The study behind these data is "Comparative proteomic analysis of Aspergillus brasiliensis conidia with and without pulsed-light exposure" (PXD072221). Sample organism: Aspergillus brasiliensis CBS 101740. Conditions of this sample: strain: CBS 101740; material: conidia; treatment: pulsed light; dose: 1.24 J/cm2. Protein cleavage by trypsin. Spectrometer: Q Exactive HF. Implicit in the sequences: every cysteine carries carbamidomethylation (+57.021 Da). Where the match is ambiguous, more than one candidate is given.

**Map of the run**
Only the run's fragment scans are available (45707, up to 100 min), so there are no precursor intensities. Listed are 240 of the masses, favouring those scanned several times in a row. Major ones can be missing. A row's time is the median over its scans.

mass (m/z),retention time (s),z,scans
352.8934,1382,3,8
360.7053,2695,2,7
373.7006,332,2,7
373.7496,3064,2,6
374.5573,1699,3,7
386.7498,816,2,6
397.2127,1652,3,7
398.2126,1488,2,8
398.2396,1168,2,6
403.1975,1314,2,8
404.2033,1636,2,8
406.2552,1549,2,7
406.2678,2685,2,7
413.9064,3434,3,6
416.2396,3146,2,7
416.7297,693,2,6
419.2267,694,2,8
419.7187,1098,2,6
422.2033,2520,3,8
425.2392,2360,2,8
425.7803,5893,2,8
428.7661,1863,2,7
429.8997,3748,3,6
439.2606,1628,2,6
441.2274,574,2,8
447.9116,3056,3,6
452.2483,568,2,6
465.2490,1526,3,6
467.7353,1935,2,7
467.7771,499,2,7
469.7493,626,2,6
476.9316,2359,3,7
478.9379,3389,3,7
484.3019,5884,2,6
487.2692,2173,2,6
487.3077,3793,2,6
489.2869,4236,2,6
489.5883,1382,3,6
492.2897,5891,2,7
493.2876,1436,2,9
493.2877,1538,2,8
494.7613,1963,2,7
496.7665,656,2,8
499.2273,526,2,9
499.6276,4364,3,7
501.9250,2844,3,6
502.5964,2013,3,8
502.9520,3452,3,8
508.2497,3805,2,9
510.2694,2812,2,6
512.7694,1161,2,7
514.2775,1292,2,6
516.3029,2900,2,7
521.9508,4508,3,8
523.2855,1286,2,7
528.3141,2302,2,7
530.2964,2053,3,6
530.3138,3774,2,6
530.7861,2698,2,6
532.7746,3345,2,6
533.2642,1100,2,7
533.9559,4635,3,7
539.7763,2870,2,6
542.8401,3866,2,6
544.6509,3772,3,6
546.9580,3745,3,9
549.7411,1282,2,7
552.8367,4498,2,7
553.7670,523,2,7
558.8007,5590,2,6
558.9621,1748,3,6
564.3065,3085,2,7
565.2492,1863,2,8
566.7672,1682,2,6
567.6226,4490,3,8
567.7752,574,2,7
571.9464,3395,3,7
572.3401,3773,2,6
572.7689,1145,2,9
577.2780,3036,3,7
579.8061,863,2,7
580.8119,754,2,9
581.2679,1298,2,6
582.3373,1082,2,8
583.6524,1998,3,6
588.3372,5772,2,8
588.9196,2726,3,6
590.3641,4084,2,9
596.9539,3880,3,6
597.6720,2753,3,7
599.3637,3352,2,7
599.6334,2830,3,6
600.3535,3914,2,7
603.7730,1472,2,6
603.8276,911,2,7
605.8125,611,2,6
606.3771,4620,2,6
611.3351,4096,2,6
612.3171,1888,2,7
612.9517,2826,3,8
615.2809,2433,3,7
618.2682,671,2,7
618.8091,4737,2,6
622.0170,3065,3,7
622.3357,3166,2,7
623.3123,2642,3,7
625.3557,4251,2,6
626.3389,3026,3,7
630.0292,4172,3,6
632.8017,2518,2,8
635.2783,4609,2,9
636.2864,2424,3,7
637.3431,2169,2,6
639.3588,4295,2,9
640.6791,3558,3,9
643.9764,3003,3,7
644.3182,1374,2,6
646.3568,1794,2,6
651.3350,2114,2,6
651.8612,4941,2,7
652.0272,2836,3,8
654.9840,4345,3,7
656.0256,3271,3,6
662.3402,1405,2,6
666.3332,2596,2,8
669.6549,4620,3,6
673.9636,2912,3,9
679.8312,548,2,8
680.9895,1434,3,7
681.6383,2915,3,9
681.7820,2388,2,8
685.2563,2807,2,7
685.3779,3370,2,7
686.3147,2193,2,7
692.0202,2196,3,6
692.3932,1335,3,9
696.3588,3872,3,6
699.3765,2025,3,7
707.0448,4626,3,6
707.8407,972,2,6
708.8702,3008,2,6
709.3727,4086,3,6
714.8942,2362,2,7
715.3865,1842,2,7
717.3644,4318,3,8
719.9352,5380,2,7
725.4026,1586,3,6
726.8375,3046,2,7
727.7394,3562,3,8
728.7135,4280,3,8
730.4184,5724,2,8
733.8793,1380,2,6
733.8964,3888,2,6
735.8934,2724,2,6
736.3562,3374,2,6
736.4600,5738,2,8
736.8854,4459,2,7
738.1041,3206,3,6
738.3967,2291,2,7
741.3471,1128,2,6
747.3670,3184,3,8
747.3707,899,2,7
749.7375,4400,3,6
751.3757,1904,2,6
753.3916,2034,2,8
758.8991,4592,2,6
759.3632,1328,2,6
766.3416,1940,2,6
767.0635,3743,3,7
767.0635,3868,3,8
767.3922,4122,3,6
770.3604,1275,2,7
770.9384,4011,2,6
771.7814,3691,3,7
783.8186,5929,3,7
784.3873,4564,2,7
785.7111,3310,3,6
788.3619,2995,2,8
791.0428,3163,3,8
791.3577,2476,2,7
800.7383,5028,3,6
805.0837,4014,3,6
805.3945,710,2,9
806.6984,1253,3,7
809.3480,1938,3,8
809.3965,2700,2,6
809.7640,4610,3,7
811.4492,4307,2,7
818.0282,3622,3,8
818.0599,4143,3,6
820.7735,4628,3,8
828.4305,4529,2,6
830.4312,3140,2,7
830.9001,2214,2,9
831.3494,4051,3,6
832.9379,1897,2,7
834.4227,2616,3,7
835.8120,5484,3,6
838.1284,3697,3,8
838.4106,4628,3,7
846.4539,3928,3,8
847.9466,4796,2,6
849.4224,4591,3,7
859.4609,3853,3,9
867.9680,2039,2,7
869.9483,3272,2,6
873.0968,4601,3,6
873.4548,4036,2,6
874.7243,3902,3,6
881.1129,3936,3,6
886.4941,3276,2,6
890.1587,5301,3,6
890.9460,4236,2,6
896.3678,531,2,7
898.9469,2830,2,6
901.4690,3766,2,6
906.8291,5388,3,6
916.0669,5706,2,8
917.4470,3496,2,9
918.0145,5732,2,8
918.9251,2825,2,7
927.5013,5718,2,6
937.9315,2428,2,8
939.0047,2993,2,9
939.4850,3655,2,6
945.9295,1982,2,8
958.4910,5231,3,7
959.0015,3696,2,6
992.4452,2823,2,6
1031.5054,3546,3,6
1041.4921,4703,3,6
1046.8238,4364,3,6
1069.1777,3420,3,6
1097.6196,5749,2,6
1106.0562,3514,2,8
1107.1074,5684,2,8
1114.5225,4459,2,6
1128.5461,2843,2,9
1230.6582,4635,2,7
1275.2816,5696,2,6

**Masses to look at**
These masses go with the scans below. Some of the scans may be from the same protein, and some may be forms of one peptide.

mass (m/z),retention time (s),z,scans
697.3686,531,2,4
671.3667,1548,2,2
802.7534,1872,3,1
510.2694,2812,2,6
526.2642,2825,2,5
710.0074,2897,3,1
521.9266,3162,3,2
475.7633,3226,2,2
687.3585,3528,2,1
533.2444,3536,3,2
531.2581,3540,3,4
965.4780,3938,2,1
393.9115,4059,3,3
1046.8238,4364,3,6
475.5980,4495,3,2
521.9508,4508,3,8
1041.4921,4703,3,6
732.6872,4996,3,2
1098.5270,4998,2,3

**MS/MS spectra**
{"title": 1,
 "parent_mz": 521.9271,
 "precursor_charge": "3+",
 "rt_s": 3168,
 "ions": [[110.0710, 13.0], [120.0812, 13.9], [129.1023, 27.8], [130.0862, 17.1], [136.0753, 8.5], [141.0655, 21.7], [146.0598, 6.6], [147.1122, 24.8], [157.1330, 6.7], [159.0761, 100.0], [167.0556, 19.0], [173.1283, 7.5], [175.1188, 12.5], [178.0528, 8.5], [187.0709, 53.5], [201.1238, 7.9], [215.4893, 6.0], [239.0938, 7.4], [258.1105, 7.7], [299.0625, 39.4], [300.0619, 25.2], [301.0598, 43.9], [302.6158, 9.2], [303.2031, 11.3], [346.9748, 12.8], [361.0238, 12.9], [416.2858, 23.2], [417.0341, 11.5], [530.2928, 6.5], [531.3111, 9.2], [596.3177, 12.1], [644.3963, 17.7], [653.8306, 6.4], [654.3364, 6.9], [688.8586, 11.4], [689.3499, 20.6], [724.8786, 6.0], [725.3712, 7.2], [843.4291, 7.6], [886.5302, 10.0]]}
Matched peaks: 147.1122 y(1) +K; 303.2031 y(3) +GV; 416.2858 y(4) +L; 531.3111 y(5) +D; 644.3963 y(6) +L; 886.5302 y(8) +NK; 596.3177 y(10)²⁺ +DW[Trp->Kynurenin]; 653.8306 y(11)²⁺ +D; 689.3499 y(12)²⁺ +A; 724.8786 y(13)²⁺ +A; 187.0709 b(2) +DA; 258.1105 b(3) +A; 129.1023 y(1)-H2O; 130.0862 y(1)-NH3; 530.2928 y(9)-NH3²⁺; 159.0761 a(2); 654.3364 y(11)²⁺ iso1
Best match: DAADDW[Trp->Kynurenin]NKLDLGVK
ID confidence: highly likely, 85%
Protein: Peptidase metallopeptidase domain-containing protein (ASPBRDRAFT_36076, A0A1L9UZ32)

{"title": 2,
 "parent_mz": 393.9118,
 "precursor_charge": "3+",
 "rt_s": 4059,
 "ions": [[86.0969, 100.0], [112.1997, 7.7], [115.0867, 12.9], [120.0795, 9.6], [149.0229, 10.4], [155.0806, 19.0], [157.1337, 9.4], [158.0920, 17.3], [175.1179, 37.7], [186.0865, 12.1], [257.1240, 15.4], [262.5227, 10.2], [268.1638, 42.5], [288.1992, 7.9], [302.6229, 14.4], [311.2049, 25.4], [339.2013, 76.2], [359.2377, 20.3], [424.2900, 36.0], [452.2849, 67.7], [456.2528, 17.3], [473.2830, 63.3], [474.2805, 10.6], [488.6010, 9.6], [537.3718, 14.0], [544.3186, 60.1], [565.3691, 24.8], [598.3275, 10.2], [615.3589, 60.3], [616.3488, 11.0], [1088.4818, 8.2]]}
Matched peaks: 175.1179 y(1) +R; 288.1992 y(2) +L; 359.2377 y(3) +A; 473.2830 y(4) +N; 544.3186 y(5) +A; 615.3589 y(6) +A; 155.0806 b(2) +PG; 268.1638 b(3) +L; 339.2013 b(4) +A; 452.2849 b(5) +L; 565.3691 b(6) +L; 158.0920 y(1)-NH3; 456.2528 y(4)-NH3; 598.3275 y(6)-NH3; 311.2049 a(4); 424.2900 a(5); 537.3718 a(6); 186.0865 internal-AN; 257.1240 internal-AAN; 86.0969 immonium L/I
Best match: PGLALLAANALR
ID confidence: almost certain, 99%
Protein: Peptidase metallopeptidase domain-containing protein (ASPBRDRAFT_36076, A0A1L9UZ32)

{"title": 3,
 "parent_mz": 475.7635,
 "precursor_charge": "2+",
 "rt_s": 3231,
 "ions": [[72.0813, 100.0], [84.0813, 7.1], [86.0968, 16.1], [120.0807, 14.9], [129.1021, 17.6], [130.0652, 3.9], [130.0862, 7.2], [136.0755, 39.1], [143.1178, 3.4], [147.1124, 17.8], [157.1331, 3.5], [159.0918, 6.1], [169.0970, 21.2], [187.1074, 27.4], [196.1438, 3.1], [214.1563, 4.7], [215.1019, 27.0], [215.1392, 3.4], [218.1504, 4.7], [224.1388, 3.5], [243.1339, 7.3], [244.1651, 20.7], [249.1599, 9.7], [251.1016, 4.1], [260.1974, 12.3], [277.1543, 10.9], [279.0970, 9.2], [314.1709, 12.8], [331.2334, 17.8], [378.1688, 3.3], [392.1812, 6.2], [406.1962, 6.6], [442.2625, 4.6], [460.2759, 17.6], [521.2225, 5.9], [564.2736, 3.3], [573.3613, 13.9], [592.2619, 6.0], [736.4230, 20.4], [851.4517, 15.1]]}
Matched peaks: 147.1124 y(1) +K; 260.1974 y(2) +L; 331.2334 y(3) +A; 460.2759 y(4) +E; 573.3613 y(5) +L; 736.4230 y(6) +Y; 851.4517 y(7) +D; 215.1019 b(2) +VD; 378.1688 b(3) +Y; 129.1021 y(1)-H2O; 130.0862 y(1)-NH3; 442.2625 y(4)-H2O; 187.1074 a(2); 215.1392 internal-LE-CO; 243.1339 internal-LE; 249.1599 internal-YL-CO; 251.1016 internal-DY-CO; 277.1543 internal-YL; 279.0970 internal-DY; 314.1709 internal-LEA; 392.1812 internal-DYL; 406.1962 internal-YLE; 521.2225 internal-DYLE; 72.0813 immonium V; 84.0813 immonium K-NH3; 86.0968 immonium L/I; 136.0755 immonium Y
Best match: VDYLEALK
ID confidence: almost certain, 99%
Protein: Peptidase metallopeptidase domain-containing protein (ASPBRDRAFT_36076, A0A1L9UZ32)

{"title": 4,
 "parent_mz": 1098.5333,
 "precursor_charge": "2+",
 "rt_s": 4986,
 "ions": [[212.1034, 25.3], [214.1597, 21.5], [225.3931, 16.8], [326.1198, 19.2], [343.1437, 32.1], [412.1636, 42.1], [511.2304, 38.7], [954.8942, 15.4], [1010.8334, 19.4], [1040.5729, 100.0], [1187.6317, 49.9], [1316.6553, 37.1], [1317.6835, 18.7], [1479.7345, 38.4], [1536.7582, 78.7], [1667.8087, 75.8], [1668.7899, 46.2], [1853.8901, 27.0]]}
Matched peaks: 1040.5729 y(9); 1187.6317 y(10) +F; 1479.7345 y(12) +YE; 1536.7582 y(13) +G; 1667.8087 y(14) +M; 1853.8901 y(16) +SV; 212.1034 b(2) +NP; 343.1437 b(3) +M; 326.1198 b(3)-NH3; 412.1636 b(4)-H2O; 511.2304 b(5)-H2O
Best match: NPMSVMGYEFPPLLQTTDR
ID confidence: highly likely, 90%
Protein: Peptidase metallopeptidase domain-containing protein (ASPBRDRAFT_36076, A0A1L9UZ32)

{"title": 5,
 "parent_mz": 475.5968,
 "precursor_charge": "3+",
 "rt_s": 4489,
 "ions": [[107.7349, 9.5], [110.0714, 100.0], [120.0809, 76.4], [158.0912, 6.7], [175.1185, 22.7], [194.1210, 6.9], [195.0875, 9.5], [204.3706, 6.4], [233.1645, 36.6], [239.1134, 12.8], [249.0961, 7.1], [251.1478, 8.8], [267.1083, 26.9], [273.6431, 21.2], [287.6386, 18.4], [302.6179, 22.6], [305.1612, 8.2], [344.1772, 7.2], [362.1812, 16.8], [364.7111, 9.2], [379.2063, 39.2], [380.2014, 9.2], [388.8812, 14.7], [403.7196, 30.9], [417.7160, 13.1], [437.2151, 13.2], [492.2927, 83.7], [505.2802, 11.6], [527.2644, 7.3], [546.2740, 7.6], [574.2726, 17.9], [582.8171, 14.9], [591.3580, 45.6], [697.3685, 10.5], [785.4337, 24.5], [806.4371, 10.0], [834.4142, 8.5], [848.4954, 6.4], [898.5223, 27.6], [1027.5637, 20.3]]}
Matched peaks: 175.1185 y(1) +R; 379.2063 y(3) +GF; 492.2927 y(4) +L; 591.3580 y(5) +V; 364.7111 y(6)²⁺ +H; 785.4337 y(7) +G; 898.5223 y(8) +L; 1027.5637 y(9) +E; 582.8171 y(10)²⁺ +H; 388.8812 y(10)³⁺; 527.2644 b(4); 697.3685 b(6) +LG; 834.4142 b(7) +H; 417.7160 b(7)²⁺; 158.0912 y(1)-NH3; 305.1612 y(2)-NH3; 362.1812 y(3)-NH3; 505.2802 y(9)-H2O²⁺; 380.2014 b(3)-H2O; 233.1645 a(2); 195.0875 internal-GH; 239.1134 internal-HE-CO; 249.0961 internal-HE-H2O; 251.1478 internal-LH; 267.1083 internal-HE; 437.2151 internal-HELG; 110.0714 immonium H; 120.0809 immonium F
Best match: FLHELGHVLGFR
ID confidence: almost certain, 99%
Protein: Peptidase metallopeptidase domain-containing protein (ASPBRDRAFT_36076, A0A1L9UZ32)

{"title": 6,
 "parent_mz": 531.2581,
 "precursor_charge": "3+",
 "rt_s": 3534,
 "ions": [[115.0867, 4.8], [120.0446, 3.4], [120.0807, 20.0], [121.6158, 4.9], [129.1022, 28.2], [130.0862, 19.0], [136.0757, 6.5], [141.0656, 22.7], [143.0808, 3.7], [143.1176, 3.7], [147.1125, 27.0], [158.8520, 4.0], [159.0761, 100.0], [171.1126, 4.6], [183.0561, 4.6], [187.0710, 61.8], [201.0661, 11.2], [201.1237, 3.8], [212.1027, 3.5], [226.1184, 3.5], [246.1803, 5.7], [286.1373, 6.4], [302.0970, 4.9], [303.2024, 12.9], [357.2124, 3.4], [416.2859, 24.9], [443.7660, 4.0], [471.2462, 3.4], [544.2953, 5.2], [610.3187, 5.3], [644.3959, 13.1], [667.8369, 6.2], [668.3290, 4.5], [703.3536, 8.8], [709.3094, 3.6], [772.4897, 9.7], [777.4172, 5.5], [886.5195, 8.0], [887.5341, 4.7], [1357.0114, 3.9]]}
Compared with scan 1, the neutral mass is about 27.99 Da heavier. Recurring here: scan 1's b(2), y(1), y(3), y(4) and y(6). Shifted by that mass, divided by the ion's charge: scan 1's y(10)²⁺ to 610.3187, y(11)²⁺ to 667.8369, y(12)²⁺ to 703.3536.
Matched peaks: 147.1125 y(1) +K; 246.1803 y(2) +V; 303.2024 y(3) +G; 416.2859 y(4) +L; 644.3959 y(6) +LD; 772.4897 y(7) +K; 443.7660 y(8)²⁺ +N; 610.3187 y(10)²⁺ +DW[Dioxidation]; 667.8369 y(11)²⁺ +D; 703.3536 y(12)²⁺ +A; 187.0710 b(2) +DA; 129.1022 y(1)-H2O; 130.0862 y(1)-NH3; 544.2953 y(9)-NH3²⁺; 159.0761 a(2); 115.0867 internal-AA-CO; 143.0808 internal-AA; 143.1176 internal-LG-CO; 171.1126 internal-LG; 286.1373 internal-DLG; 302.0970 internal-ADD; 357.2124 internal-KLD
Best match: DAADDW[Dioxidation]NKLDLGVK
ID confidence: highly likely, 85%
Protein: Peptidase metallopeptidase domain-containing protein (ASPBRDRAFT_36076, A0A1L9UZ32)

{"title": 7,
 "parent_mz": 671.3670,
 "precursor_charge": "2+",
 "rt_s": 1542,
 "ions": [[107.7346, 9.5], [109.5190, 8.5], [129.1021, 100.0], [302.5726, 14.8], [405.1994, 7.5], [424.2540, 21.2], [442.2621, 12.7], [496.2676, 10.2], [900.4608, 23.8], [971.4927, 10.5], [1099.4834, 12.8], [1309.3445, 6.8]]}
Matched peaks: 405.1994 y(3) +KEE; 900.4608 y(8); 971.4927 y(9) +A; 442.2621 b(4); 424.2540 b(4)-H2O
Best match: ELKAPAVVEKEE
ID confidence: highly likely, 90%
Protein: UDP-N-acetylglucosamine diphosphorylase (ASPBRDRAFT_48891, A0A1L9U4I9)

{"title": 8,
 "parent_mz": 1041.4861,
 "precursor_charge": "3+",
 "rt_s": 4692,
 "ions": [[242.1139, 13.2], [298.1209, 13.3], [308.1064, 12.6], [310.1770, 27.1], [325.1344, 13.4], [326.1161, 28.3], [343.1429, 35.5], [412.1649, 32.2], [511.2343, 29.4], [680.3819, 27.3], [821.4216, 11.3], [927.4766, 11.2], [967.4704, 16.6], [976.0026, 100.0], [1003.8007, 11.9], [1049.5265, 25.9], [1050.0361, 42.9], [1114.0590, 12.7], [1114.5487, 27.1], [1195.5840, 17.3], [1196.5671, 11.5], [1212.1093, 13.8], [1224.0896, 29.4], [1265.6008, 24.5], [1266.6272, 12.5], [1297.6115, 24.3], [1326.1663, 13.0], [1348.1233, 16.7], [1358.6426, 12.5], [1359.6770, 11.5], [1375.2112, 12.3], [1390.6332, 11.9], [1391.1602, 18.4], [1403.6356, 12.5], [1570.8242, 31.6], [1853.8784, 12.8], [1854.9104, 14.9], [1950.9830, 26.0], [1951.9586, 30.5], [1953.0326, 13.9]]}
Matched peaks: 310.1770 y(2) +YK; 927.4766 y(16)²⁺; 1950.9830 y(17) +P; 976.0026 y(17)²⁺; 1049.5265 y(18)²⁺ +F; 1114.0590 y(19)²⁺ +E; 1195.5840 y(20)²⁺ +Y; 1224.0896 y(21)²⁺ +G; 1297.6115 y(22)²⁺ +M[Oxidation]; 343.1429 b(3) +NPM; 967.4704 y(17)-NH3²⁺; 325.1344 b(3)-H2O; 326.1161 b(3)-NH3; 412.1649 b(4)-H2O; 511.2343 b(5)-H2O; 1050.0361 y(18)²⁺ iso1
Best match: NPMSVM[Oxidation]GYEFPPLLQTTDRDSAQAFYK
ID confidence: highly likely, 90%
Protein: Peptidase metallopeptidase domain-containing protein (ASPBRDRAFT_36076, A0A1L9UZ32)

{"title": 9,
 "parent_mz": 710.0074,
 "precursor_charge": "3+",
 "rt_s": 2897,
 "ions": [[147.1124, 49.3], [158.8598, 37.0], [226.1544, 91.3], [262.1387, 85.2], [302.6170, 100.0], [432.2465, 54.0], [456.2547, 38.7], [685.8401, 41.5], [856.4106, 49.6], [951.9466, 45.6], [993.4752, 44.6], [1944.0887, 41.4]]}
Matched peaks: 147.1124 y(1) +K; 262.1387 y(2) +D; 432.2465 y(4) +GL; 856.4106 y(7) +NYF; 993.4752 y(8) +H; 226.1544 b(2) +KP
Best match: KPTEEFFQQHNYFGLDK
ID confidence: highly likely, 90%
Protein: UDP-N-acetylglucosamine diphosphorylase (ASPBRDRAFT_48891, A0A1L9U4I9)

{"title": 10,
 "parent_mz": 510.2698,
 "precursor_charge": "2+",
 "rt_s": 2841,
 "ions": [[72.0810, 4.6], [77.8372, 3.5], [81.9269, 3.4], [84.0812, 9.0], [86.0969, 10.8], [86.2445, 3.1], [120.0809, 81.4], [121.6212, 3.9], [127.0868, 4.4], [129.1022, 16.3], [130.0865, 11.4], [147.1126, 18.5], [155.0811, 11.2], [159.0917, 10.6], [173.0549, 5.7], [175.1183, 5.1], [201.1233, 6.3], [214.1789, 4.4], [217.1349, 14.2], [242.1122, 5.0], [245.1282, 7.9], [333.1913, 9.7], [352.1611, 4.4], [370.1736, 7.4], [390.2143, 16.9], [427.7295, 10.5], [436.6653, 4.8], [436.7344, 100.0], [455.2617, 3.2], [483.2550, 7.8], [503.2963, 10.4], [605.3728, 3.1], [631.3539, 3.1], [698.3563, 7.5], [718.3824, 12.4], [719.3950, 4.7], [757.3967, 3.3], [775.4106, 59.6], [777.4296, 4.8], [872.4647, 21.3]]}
Matched peaks: 147.1126 y(1) +K; 333.1913 y(2) +W; 390.2143 y(3) +G; 503.2963 y(4) +L; 631.3539 y(5) +Q; 718.3824 y(6) +S; 775.4106 y(7) +G; 872.4647 y(8) +P; 436.7344 y(8)²⁺; 245.1282 b(2) +FP; 129.1022 y(1)-H2O; 130.0865 y(1)-NH3; 757.3967 y(7)-H2O; 427.7295 y(8)-H2O²⁺; 217.1349 a(2); 127.0868 internal-PG-CO; 155.0811 internal-PG; 242.1122 internal-PGS; 370.1736 internal-PGSQ; 483.2550 internal-PGSQL; 84.0812 immonium K-NH3; 86.0969 immonium L/I; 120.0809 immonium F; 159.0917 immonium W
Best match: FPGSQLGWK
ID confidence: almost certain, 99%
Protein: Peptidase metallopeptidase domain-containing protein (ASPBRDRAFT_36076, A0A1L9UZ32)

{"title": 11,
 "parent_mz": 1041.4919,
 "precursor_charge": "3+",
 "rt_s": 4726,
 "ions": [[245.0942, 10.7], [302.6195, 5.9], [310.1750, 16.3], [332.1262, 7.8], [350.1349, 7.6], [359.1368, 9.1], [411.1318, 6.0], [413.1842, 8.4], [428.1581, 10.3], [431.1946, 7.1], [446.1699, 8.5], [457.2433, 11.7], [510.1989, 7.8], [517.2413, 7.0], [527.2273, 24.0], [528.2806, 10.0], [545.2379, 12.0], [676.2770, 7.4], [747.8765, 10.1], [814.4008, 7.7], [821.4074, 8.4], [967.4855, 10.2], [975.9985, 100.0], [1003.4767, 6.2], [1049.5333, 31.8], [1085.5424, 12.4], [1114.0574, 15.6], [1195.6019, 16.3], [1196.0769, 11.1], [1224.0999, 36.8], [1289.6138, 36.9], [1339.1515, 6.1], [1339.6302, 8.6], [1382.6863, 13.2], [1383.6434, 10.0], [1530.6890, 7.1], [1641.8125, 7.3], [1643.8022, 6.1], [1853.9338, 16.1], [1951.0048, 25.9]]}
The same precursor as scan 8. A modification may sit on another residue here, which would move the fragments between the two sites. Recurring here: that scan's y(2), y(17), y(17)²⁺, y(18)²⁺, y(19)²⁺, y(20)²⁺ and y(21)²⁺.
Matched peaks: 310.1750 y(2) +YK; 457.2433 y(3) +F; 528.2806 y(4) +A; 814.4008 y(7) +SAQ; 1085.5424 y(9) +RD; 1643.8022 y(14); 1853.9338 y(16) +PL; 1951.0048 y(17) +P; 975.9985 y(17)²⁺; 1049.5333 y(18)²⁺ +F; 1114.0574 y(19)²⁺ +E; 1195.6019 y(20)²⁺ +Y; 1224.0999 y(21)²⁺ +G; 1289.6138 y(22)²⁺ +M; 1339.1515 y(23)²⁺ +V; 1382.6863 y(24)²⁺ +S; 1003.4767 y(26)³⁺ +PM[Oxidation]; 359.1368 b(3) +NPM[Oxidation]; 446.1699 b(4) +S; 545.2379 b(5) +V; 676.2770 b(6) +M; 967.4855 y(17)-NH3²⁺; 428.1581 b(4)-H2O; 527.2273 b(5)-H2O; 517.2413 a(5); 245.0942 internal-PM[Oxidation]; 332.1262 internal-PM[Oxidation]S; 350.1349 internal-GYE; 431.1946 internal-PM[Oxidation]SV
Best match: NPM[Oxidation]SVMGYEFPPLLQTTDRDSAQAFYK
ID confidence: almost certain, 99%
Protein: Peptidase metallopeptidase domain-containing protein (ASPBRDRAFT_36076, A0A1L9UZ32)

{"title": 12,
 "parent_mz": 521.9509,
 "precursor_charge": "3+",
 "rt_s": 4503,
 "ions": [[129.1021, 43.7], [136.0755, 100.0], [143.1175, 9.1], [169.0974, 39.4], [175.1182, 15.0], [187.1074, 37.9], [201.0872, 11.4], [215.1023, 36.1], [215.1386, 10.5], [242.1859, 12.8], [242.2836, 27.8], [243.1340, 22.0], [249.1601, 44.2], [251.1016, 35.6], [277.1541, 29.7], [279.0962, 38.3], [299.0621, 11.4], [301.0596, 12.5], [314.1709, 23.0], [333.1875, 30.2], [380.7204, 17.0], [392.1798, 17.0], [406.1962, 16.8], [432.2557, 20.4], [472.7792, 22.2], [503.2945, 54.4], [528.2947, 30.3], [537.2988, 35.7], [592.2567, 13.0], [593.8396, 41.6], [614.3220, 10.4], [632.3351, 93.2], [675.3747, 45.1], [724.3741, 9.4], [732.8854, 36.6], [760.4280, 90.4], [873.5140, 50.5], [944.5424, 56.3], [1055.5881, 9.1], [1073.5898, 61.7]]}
Against scan 3, this peptide measures about 613.32 Da heavier. Recurring here: that scan's b(2). Shifted by that mass: scan 3's y(1) to 760.4280 (y(7) here), y(2) to 873.5140 (y(8) here), y(3) to 944.5424 (y(9) here), y(4) to 1073.5898 (y(10) here).
Matched peaks: 175.1182 y(1) +R; 333.1875 y(3) +GT; 432.2557 y(4) +V; 503.2945 y(5) +A; 632.3351 y(6) +E; 760.4280 y(7) +K; 380.7204 y(7)²⁺; 873.5140 y(8) +L; 944.5424 y(9) +A; 472.7792 y(9)²⁺; 1073.5898 y(10) +E; 537.2988 y(10)²⁺; 593.8396 y(11)²⁺ +L; 675.3747 y(12)²⁺ +Y; 732.8854 y(13)²⁺ +D; 215.1023 b(2) +VD; 614.3220 y(6)-H2O; 1055.5881 y(10)-H2O; 528.2947 y(10)-H2O²⁺; 724.3741 y(13)-NH3²⁺; 187.1074 a(2); 201.0872 internal-EA; 215.1386 internal-LE-CO; 242.1859 internal-LK; 243.1340 internal-LE; 249.1601 internal-YL-CO; 251.1016 internal-DY-CO; 277.1541 internal-YL; 279.0962 internal-DY; 314.1709 internal-LEA; 392.1798 internal-DYL; 406.1962 internal-YLE; 136.0755 immonium Y
Best match: VDYLEALKEAVGTR
ID confidence: almost certain, 99%
Protein: Peptidase metallopeptidase domain-containing protein (ASPBRDRAFT_36076, A0A1L9UZ32)

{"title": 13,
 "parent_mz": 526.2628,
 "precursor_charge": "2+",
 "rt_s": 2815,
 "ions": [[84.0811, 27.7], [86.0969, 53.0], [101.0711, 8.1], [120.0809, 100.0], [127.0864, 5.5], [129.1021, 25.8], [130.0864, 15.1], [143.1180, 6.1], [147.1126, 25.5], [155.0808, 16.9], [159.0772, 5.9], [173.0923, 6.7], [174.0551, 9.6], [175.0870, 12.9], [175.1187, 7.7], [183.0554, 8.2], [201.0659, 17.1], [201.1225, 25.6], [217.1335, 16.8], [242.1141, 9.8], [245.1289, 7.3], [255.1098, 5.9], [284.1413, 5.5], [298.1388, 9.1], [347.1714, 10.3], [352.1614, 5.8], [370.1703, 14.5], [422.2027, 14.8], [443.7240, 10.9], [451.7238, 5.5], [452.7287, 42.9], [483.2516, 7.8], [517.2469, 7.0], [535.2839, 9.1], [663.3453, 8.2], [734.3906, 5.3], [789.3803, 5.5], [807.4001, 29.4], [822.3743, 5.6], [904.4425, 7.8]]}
Relative to scan 10, this peptide measures about 31.99 Da heavier. The peaks in common include scan 10's b(2) and y(1). Shifted by that mass: scan 10's y(3) to 422.2027, y(4) to 535.2839, y(5) to 663.3453, y(7) to 807.4001, y(8) to 904.4425.
Matched peaks: 147.1126 y(1) +K; 422.2027 y(3) +GW[Dioxidation]; 535.2839 y(4) +L; 663.3453 y(5) +Q; 807.4001 y(7) +GS; 904.4425 y(8) +P; 452.7287 y(8)²⁺; 245.1289 b(2) +FP; 517.2469 b(5) +GSQ; 129.1021 y(1)-H2O; 130.0864 y(1)-NH3; 347.1714 y(2)-H2O; 789.3803 y(7)-H2O; 443.7240 y(8)-H2O²⁺; 284.1413 b(3)-H2O; 217.1335 a(2); 127.0864 internal-PG-CO; 155.0808 internal-PG; 242.1141 internal-PGS; 370.1703 internal-PGSQ; 84.0811 immonium K-NH3; 86.0969 immonium L/I; 101.0711 immonium Q; 120.0809 immonium F
Best match: FPGSQLGW[Dioxidation]K
ID confidence: highly likely, 90%
Protein: Peptidase metallopeptidase domain-containing protein (ASPBRDRAFT_36076, A0A1L9UZ32)

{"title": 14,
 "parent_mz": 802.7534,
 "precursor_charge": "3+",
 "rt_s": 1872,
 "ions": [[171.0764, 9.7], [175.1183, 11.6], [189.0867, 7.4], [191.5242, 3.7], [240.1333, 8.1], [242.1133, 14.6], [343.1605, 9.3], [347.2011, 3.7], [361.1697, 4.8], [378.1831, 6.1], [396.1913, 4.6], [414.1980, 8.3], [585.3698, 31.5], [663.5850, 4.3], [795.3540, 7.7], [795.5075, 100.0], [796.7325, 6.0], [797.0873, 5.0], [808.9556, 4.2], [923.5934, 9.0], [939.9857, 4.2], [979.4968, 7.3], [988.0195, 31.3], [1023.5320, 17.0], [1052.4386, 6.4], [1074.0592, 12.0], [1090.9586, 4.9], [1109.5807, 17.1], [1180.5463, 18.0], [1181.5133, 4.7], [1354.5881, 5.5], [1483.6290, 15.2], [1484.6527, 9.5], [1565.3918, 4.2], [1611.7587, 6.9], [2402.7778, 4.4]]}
Matched peaks: 175.1183 y(1) +R; 585.3698 y(5); 795.5075 y(7) +PI; 923.5934 y(8) +K; 988.0195 y(17)²⁺; 1023.5320 y(18)²⁺ +A; 1074.0592 y(19)²⁺ +T; 1109.5807 y(20)²⁺ +A; 189.0867 b(2) +ST; 361.1697 b(4) +AT; 1354.5881 b(13); 1483.6290 b(14) +E; 1611.7587 b(15) +K; 979.4968 y(17)-NH3²⁺; 171.0764 b(2)-H2O; 242.1133 b(3)-H2O; 343.1605 b(4)-H2O; 414.1980 b(5)-H2O; 796.7325 parent-H2O³⁺; 797.0873 parent-NH3³⁺
Best match: STATAPGRYTCSTEKPIPVTIR
ID confidence: highly likely, 90%
Protein: Peptidase metallopeptidase domain-containing protein (ASPBRDRAFT_36076, A0A1L9UZ32)

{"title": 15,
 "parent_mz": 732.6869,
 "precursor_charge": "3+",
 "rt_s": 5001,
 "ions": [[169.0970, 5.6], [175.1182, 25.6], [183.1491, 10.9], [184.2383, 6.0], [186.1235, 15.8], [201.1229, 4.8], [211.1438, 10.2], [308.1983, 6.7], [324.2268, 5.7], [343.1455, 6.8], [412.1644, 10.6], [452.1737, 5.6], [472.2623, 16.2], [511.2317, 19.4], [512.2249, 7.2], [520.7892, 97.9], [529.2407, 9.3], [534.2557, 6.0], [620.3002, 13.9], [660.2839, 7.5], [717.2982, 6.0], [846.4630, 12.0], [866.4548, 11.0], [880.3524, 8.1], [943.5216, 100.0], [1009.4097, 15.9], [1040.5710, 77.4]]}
Matched peaks: 175.1182 y(1) +R; 620.3002 y(5); 846.4630 y(7) +LL; 943.5216 y(8) +P; 472.2623 y(8)²⁺; 1040.5710 y(9) +P; 520.7892 y(9)²⁺; 343.1455 b(3) +NPM; 529.2407 b(5) +SV; 660.2839 b(6) +M; 717.2982 b(7) +G; 880.3524 b(8) +Y; 1009.4097 b(9) +E; 412.1644 b(4)-H2O; 511.2317 b(5)-H2O; 512.2249 b(5)-NH3; 183.1491 internal-PL-CO; 211.1438 internal-PL; 308.1983 internal-PPL; 324.2268 internal-PLL
Best match: NPMSVMGYEFPPLLQTTDR
ID confidence: almost certain, 99%
Protein: Peptidase metallopeptidase domain-containing protein (ASPBRDRAFT_36076, A0A1L9UZ32)

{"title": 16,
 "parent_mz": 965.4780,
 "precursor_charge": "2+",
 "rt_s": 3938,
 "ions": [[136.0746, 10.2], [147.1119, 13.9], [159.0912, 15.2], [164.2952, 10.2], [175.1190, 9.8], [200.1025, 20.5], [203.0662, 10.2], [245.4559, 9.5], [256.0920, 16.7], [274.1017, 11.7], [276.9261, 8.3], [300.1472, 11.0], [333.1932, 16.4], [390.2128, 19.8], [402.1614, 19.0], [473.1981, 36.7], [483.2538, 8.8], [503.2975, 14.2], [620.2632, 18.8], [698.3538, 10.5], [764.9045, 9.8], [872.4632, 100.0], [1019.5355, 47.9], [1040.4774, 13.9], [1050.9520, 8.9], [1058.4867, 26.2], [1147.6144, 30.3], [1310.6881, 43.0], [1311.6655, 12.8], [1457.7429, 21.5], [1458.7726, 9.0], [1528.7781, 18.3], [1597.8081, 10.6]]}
Against scan 10, the neutral mass is about 910.42 Da heavier. Recurring here: scan 10's y(1), y(2), y(3), y(4) and y(8).
Matched peaks: 147.1119 y(1) +K; 333.1932 y(2) +W; 390.2128 y(3) +G; 503.2975 y(4) +L; 872.4632 y(8); 1019.5355 y(9) +F; 1147.6144 y(10) +K; 1310.6881 y(11) +Y; 1457.7429 y(12) +F; 1528.7781 y(13) +A; 764.9045 y(13)²⁺; 203.0662 b(2) +DS; 274.1017 b(3) +A; 402.1614 b(4) +Q; 473.1981 b(5) +A; 620.2632 b(6) +F; 1058.4867 b(9) +YKF; 256.0920 b(3)-H2O; 1040.4774 b(9)-H2O; 200.1025 internal-AQ; 483.2538 internal-PGSQL; 136.0746 immonium Y; 159.0912 immonium W
Best match: DSAQAFYKFPGSQLGWK
ID confidence: almost certain, 99%
Protein: Peptidase metallopeptidase domain-containing protein (ASPBRDRAFT_36076, A0A1L9UZ32)

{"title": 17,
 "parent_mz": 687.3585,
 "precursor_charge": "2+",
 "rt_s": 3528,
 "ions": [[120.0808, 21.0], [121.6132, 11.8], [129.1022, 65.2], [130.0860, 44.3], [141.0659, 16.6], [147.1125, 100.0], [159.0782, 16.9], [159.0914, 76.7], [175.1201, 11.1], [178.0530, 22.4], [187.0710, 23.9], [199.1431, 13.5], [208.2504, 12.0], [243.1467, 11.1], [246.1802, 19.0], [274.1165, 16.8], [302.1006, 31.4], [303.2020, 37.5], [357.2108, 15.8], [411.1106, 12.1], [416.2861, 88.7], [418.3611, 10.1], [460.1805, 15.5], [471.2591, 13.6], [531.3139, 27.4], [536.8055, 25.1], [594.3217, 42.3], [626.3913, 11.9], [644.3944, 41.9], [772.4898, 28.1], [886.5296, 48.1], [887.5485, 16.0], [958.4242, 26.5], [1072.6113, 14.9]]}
Relative to scan 1, the neutral mass is about 190.06 Da lighter. Recurring here: that scan's y(1), y(3), y(4), y(5), y(6) and y(8). Shifted by that mass, divided by the ion's charge: scan 1's y(12)²⁺ to 594.3217 (y(10)²⁺ here).
Matched peaks: 147.1125 y(1) +K; 246.1802 y(2) +V; 303.2020 y(3) +G; 416.2861 y(4) +L; 531.3139 y(5) +D; 644.3944 y(6) +L; 772.4898 y(7) +K; 886.5296 y(8) +N; 1072.6113 y(9) +W; 536.8055 y(9)²⁺; 594.3217 y(10)²⁺ +D; 187.0710 b(2) +AD; 302.1006 b(3) +D; 958.4242 b(8); 129.1022 y(1)-H2O; 130.0860 y(1)-NH3; 626.3913 y(6)-H2O; 159.0782 a(2); 243.1467 internal-NK; 357.2108 internal-KLD; 159.0914 immonium W
Best match: ADDWNKLDLGVK
ID confidence: almost certain, 99%
Protein: Peptidase metallopeptidase domain-containing protein (ASPBRDRAFT_36076, A0A1L9UZ32)

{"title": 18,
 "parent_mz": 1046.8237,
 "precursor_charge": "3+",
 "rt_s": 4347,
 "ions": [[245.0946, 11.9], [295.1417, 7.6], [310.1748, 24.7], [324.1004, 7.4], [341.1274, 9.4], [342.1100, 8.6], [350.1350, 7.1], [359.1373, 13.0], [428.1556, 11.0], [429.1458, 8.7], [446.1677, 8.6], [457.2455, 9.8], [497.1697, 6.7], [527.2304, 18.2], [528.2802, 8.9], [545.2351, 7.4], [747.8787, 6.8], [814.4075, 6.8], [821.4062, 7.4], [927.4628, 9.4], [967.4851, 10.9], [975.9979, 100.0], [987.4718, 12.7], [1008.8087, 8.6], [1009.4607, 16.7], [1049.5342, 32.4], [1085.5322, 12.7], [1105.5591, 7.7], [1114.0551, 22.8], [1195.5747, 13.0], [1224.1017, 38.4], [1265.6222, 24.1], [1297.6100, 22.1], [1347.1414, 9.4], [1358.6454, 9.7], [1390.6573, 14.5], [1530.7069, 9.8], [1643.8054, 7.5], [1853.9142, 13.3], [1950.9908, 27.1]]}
Relative to scan 11, the neutral mass is about 16.00 Da heavier. Shared peaks include scan 11's y(9), y(14), y(16), y(17), y(17)²⁺, y(18)²⁺, y(19)²⁺ and y(21)²⁺. Shifted by that mass, divided by the ion's charge: scan 11's y(22)²⁺ to 1297.6100, y(23)²⁺ to 1347.1414, y(24)²⁺ to 1390.6573, y(26)³⁺ to 1008.8087.
Matched peaks: 310.1748 y(2) +YK; 457.2455 y(3) +F; 528.2802 y(4) +A; 814.4075 y(7) +SAQ; 1085.5322 y(9) +RD; 1530.7069 y(13); 1643.8054 y(14) +L; 1853.9142 y(16) +PL; 927.4628 y(16)²⁺; 1950.9908 y(17) +P; 975.9979 y(17)²⁺; 1049.5342 y(18)²⁺ +F; 1114.0551 y(19)²⁺ +E; 1195.5747 y(20)²⁺ +Y; 1224.1017 y(21)²⁺ +G; 1297.6100 y(22)²⁺ +M[Oxidation]; 1347.1414 y(23)²⁺ +V; 1390.6573 y(24)²⁺ +S; 1008.8087 y(26)³⁺ +PM[Oxidation]; 359.1373 b(3) +NPM[Oxidation]; 446.1677 b(4) +S; 545.2351 b(5) +V; 967.4851 y(17)-NH3²⁺; 341.1274 b(3)-H2O; 342.1100 b(3)-NH3; 428.1556 b(4)-H2O; 429.1458 b(4)-NH3; 527.2304 b(5)-H2O; 245.0946 internal-PM[Oxidation]; 350.1350 internal-GYE; 497.1697 internal-M[Oxidation]GYE
Best match: NPM[Oxidation]SVM[Oxidation]GYEFPPLLQTTDRDSAQAFYK
ID confidence: almost certain, 99%
Protein: Peptidase metallopeptidase domain-containing protein (ASPBRDRAFT_36076, A0A1L9UZ32)

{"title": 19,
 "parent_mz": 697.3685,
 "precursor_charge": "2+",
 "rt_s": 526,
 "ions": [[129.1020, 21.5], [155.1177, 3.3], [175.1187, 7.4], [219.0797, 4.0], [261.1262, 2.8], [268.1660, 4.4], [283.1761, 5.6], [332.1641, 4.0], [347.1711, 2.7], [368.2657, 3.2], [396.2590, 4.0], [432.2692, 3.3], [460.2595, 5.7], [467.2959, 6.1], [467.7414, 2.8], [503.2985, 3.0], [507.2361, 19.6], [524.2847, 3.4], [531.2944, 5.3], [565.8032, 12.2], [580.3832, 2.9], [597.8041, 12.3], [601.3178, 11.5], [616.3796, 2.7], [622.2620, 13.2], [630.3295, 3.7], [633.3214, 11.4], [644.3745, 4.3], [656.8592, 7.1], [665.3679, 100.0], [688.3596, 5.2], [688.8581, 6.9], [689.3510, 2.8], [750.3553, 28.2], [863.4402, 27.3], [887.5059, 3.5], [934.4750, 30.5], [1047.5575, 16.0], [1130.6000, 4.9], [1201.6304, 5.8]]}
Matched peaks: none made
Best match: not identified

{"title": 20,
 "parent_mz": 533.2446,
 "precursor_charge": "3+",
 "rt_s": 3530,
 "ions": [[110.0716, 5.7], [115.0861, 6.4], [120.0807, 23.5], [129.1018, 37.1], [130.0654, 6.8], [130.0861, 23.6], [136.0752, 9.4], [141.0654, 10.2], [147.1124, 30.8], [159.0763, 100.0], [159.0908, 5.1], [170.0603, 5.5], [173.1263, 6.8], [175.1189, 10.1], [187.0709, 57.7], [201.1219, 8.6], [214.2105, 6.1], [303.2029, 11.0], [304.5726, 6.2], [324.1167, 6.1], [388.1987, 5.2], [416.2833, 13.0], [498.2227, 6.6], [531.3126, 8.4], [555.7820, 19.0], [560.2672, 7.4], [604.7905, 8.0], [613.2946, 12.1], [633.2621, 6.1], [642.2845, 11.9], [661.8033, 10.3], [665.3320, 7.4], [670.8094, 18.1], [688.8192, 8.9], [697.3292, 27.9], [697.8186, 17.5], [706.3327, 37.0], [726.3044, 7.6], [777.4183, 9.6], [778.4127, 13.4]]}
Compared with scan 6, this peptide measures about 5.96 Da heavier. The peaks in common include that scan's b(2), y(1), y(3) and y(4). Shifted by that mass, divided by the ion's charge: scan 6's y(10)²⁺ to 613.2946, y(11)²⁺ to 670.8094, y(12)²⁺ to 706.3327.
Matched peaks: 147.1124 y(1) +K; 303.2029 y(3) +GV; 416.2833 y(4) +L; 555.7820 y(9)²⁺; 613.2946 y(10)²⁺ +D; 670.8094 y(11)²⁺ +D; 706.3327 y(12)²⁺ +A; 187.0709 b(2) +DA; 726.3044 b(13)²⁺; 129.1018 y(1)-H2O; 130.0861 y(1)-NH3; 604.7905 y(10)-NH3²⁺; 661.8033 y(11)-H2O²⁺; 697.3292 y(12)-H2O²⁺; 697.8186 y(12)-NH3²⁺; 159.0763 a(2); 159.0908 immonium W
Best match: DAADDWNKLDLGVK + a calcium ion in place of two protons (+37.947 Da) (site open)
ID confidence: highly likely, 90%
Protein: Peptidase metallopeptidase domain-containing protein (ASPBRDRAFT_36076, A0A1L9UZ32)

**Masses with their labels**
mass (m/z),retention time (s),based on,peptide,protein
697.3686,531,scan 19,unknown,-
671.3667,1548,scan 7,ELKAPAVVEKEE,UDP-N-acetylglucosamine diphosphorylase (A0A1L9U4I9)
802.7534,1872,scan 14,STATAPGRYTCSTEKPIPVTIR,Peptidase metallopeptidase domain-containing protein (A0A1L9UZ32)
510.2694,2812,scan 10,FPGSQLGWK,Peptidase metallopeptidase domain-containing protein (A0A1L9UZ32)
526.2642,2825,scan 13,FPGSQLGW[Dioxidation]K,Peptidase metallopeptidase domain-containing protein (A0A1L9UZ32)
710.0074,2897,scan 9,KPTEEFFQQHNYFGLDK,UDP-N-acetylglucosamine diphosphorylase (A0A1L9U4I9)
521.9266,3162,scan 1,DAADDW[Trp->Kynurenin]NKLDLGVK,Peptidase metallopeptidase domain-containing protein (A0A1L9UZ32)
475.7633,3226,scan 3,VDYLEALK,Peptidase metallopeptidase domain-containing protein (A0A1L9UZ32)
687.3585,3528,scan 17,ADDWNKLDLGVK,Peptidase metallopeptidase domain-containing protein (A0A1L9UZ32)
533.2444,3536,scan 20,DAADDWNKLDLGVK with a calcium ion in place of two protons (+37.947 Da); the site is not settled,Peptidase metallopeptidase domain-containing protein (A0A1L9UZ32)
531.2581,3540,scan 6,DAADDW[Dioxidation]NKLDLGVK,Peptidase metallopeptidase domain-containing protein (A0A1L9UZ32)
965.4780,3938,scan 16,DSAQAFYKFPGSQLGWK,Peptidase metallopeptidase domain-containing protein (A0A1L9UZ32)
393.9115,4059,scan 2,PGLALLAANALR,Peptidase metallopeptidase domain-containing protein (A0A1L9UZ32)
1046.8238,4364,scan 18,NPM[Oxidation]SVM[Oxidation]GYEFPPLLQTTDRDSAQAFYK,Peptidase metallopeptidase domain-containing protein (A0A1L9UZ32)
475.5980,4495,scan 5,FLHELGHVLGFR,Peptidase metallopeptidase domain-containing protein (A0A1L9UZ32)
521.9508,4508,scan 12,VDYLEALKEAVGTR,Peptidase metallopeptidase domain-containing protein (A0A1L9UZ32)
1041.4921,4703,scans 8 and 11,NPM[Oxidation]SVMGYEFPPLLQTTDRDSAQAFYK,Peptidase metallopeptidase domain-containing protein (A0A1L9UZ32)
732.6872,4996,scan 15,NPMSVMGYEFPPLLQTTDR,Peptidase metallopeptidase domain-containing protein (A0A1L9UZ32)
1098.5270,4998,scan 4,NPMSVMGYEFPPLLQTTDR,Peptidase metallopeptidase domain-containing protein (A0A1L9UZ32)

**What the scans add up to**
- Scans 1, 2, 3, 4, 5, 6, 8, 10, 11, 12, 13, 14, 15, 16, 17, 18 and 20: 11 peptides of Peptidase metallopeptidase domain-containing protein (ASPBRDRAFT_36076, A0A1L9UZ32). These scans cover residues 16-29, 54-75, 115-140, 197-208 and 230-265 of its 284 residues.
- Scans 7 and 9: 2 peptides of UDP-N-acetylglucosamine diphosphorylase (ASPBRDRAFT_48891, A0A1L9U4I9). These scans cover residues 196-212 and 496-507 of its 507 residues.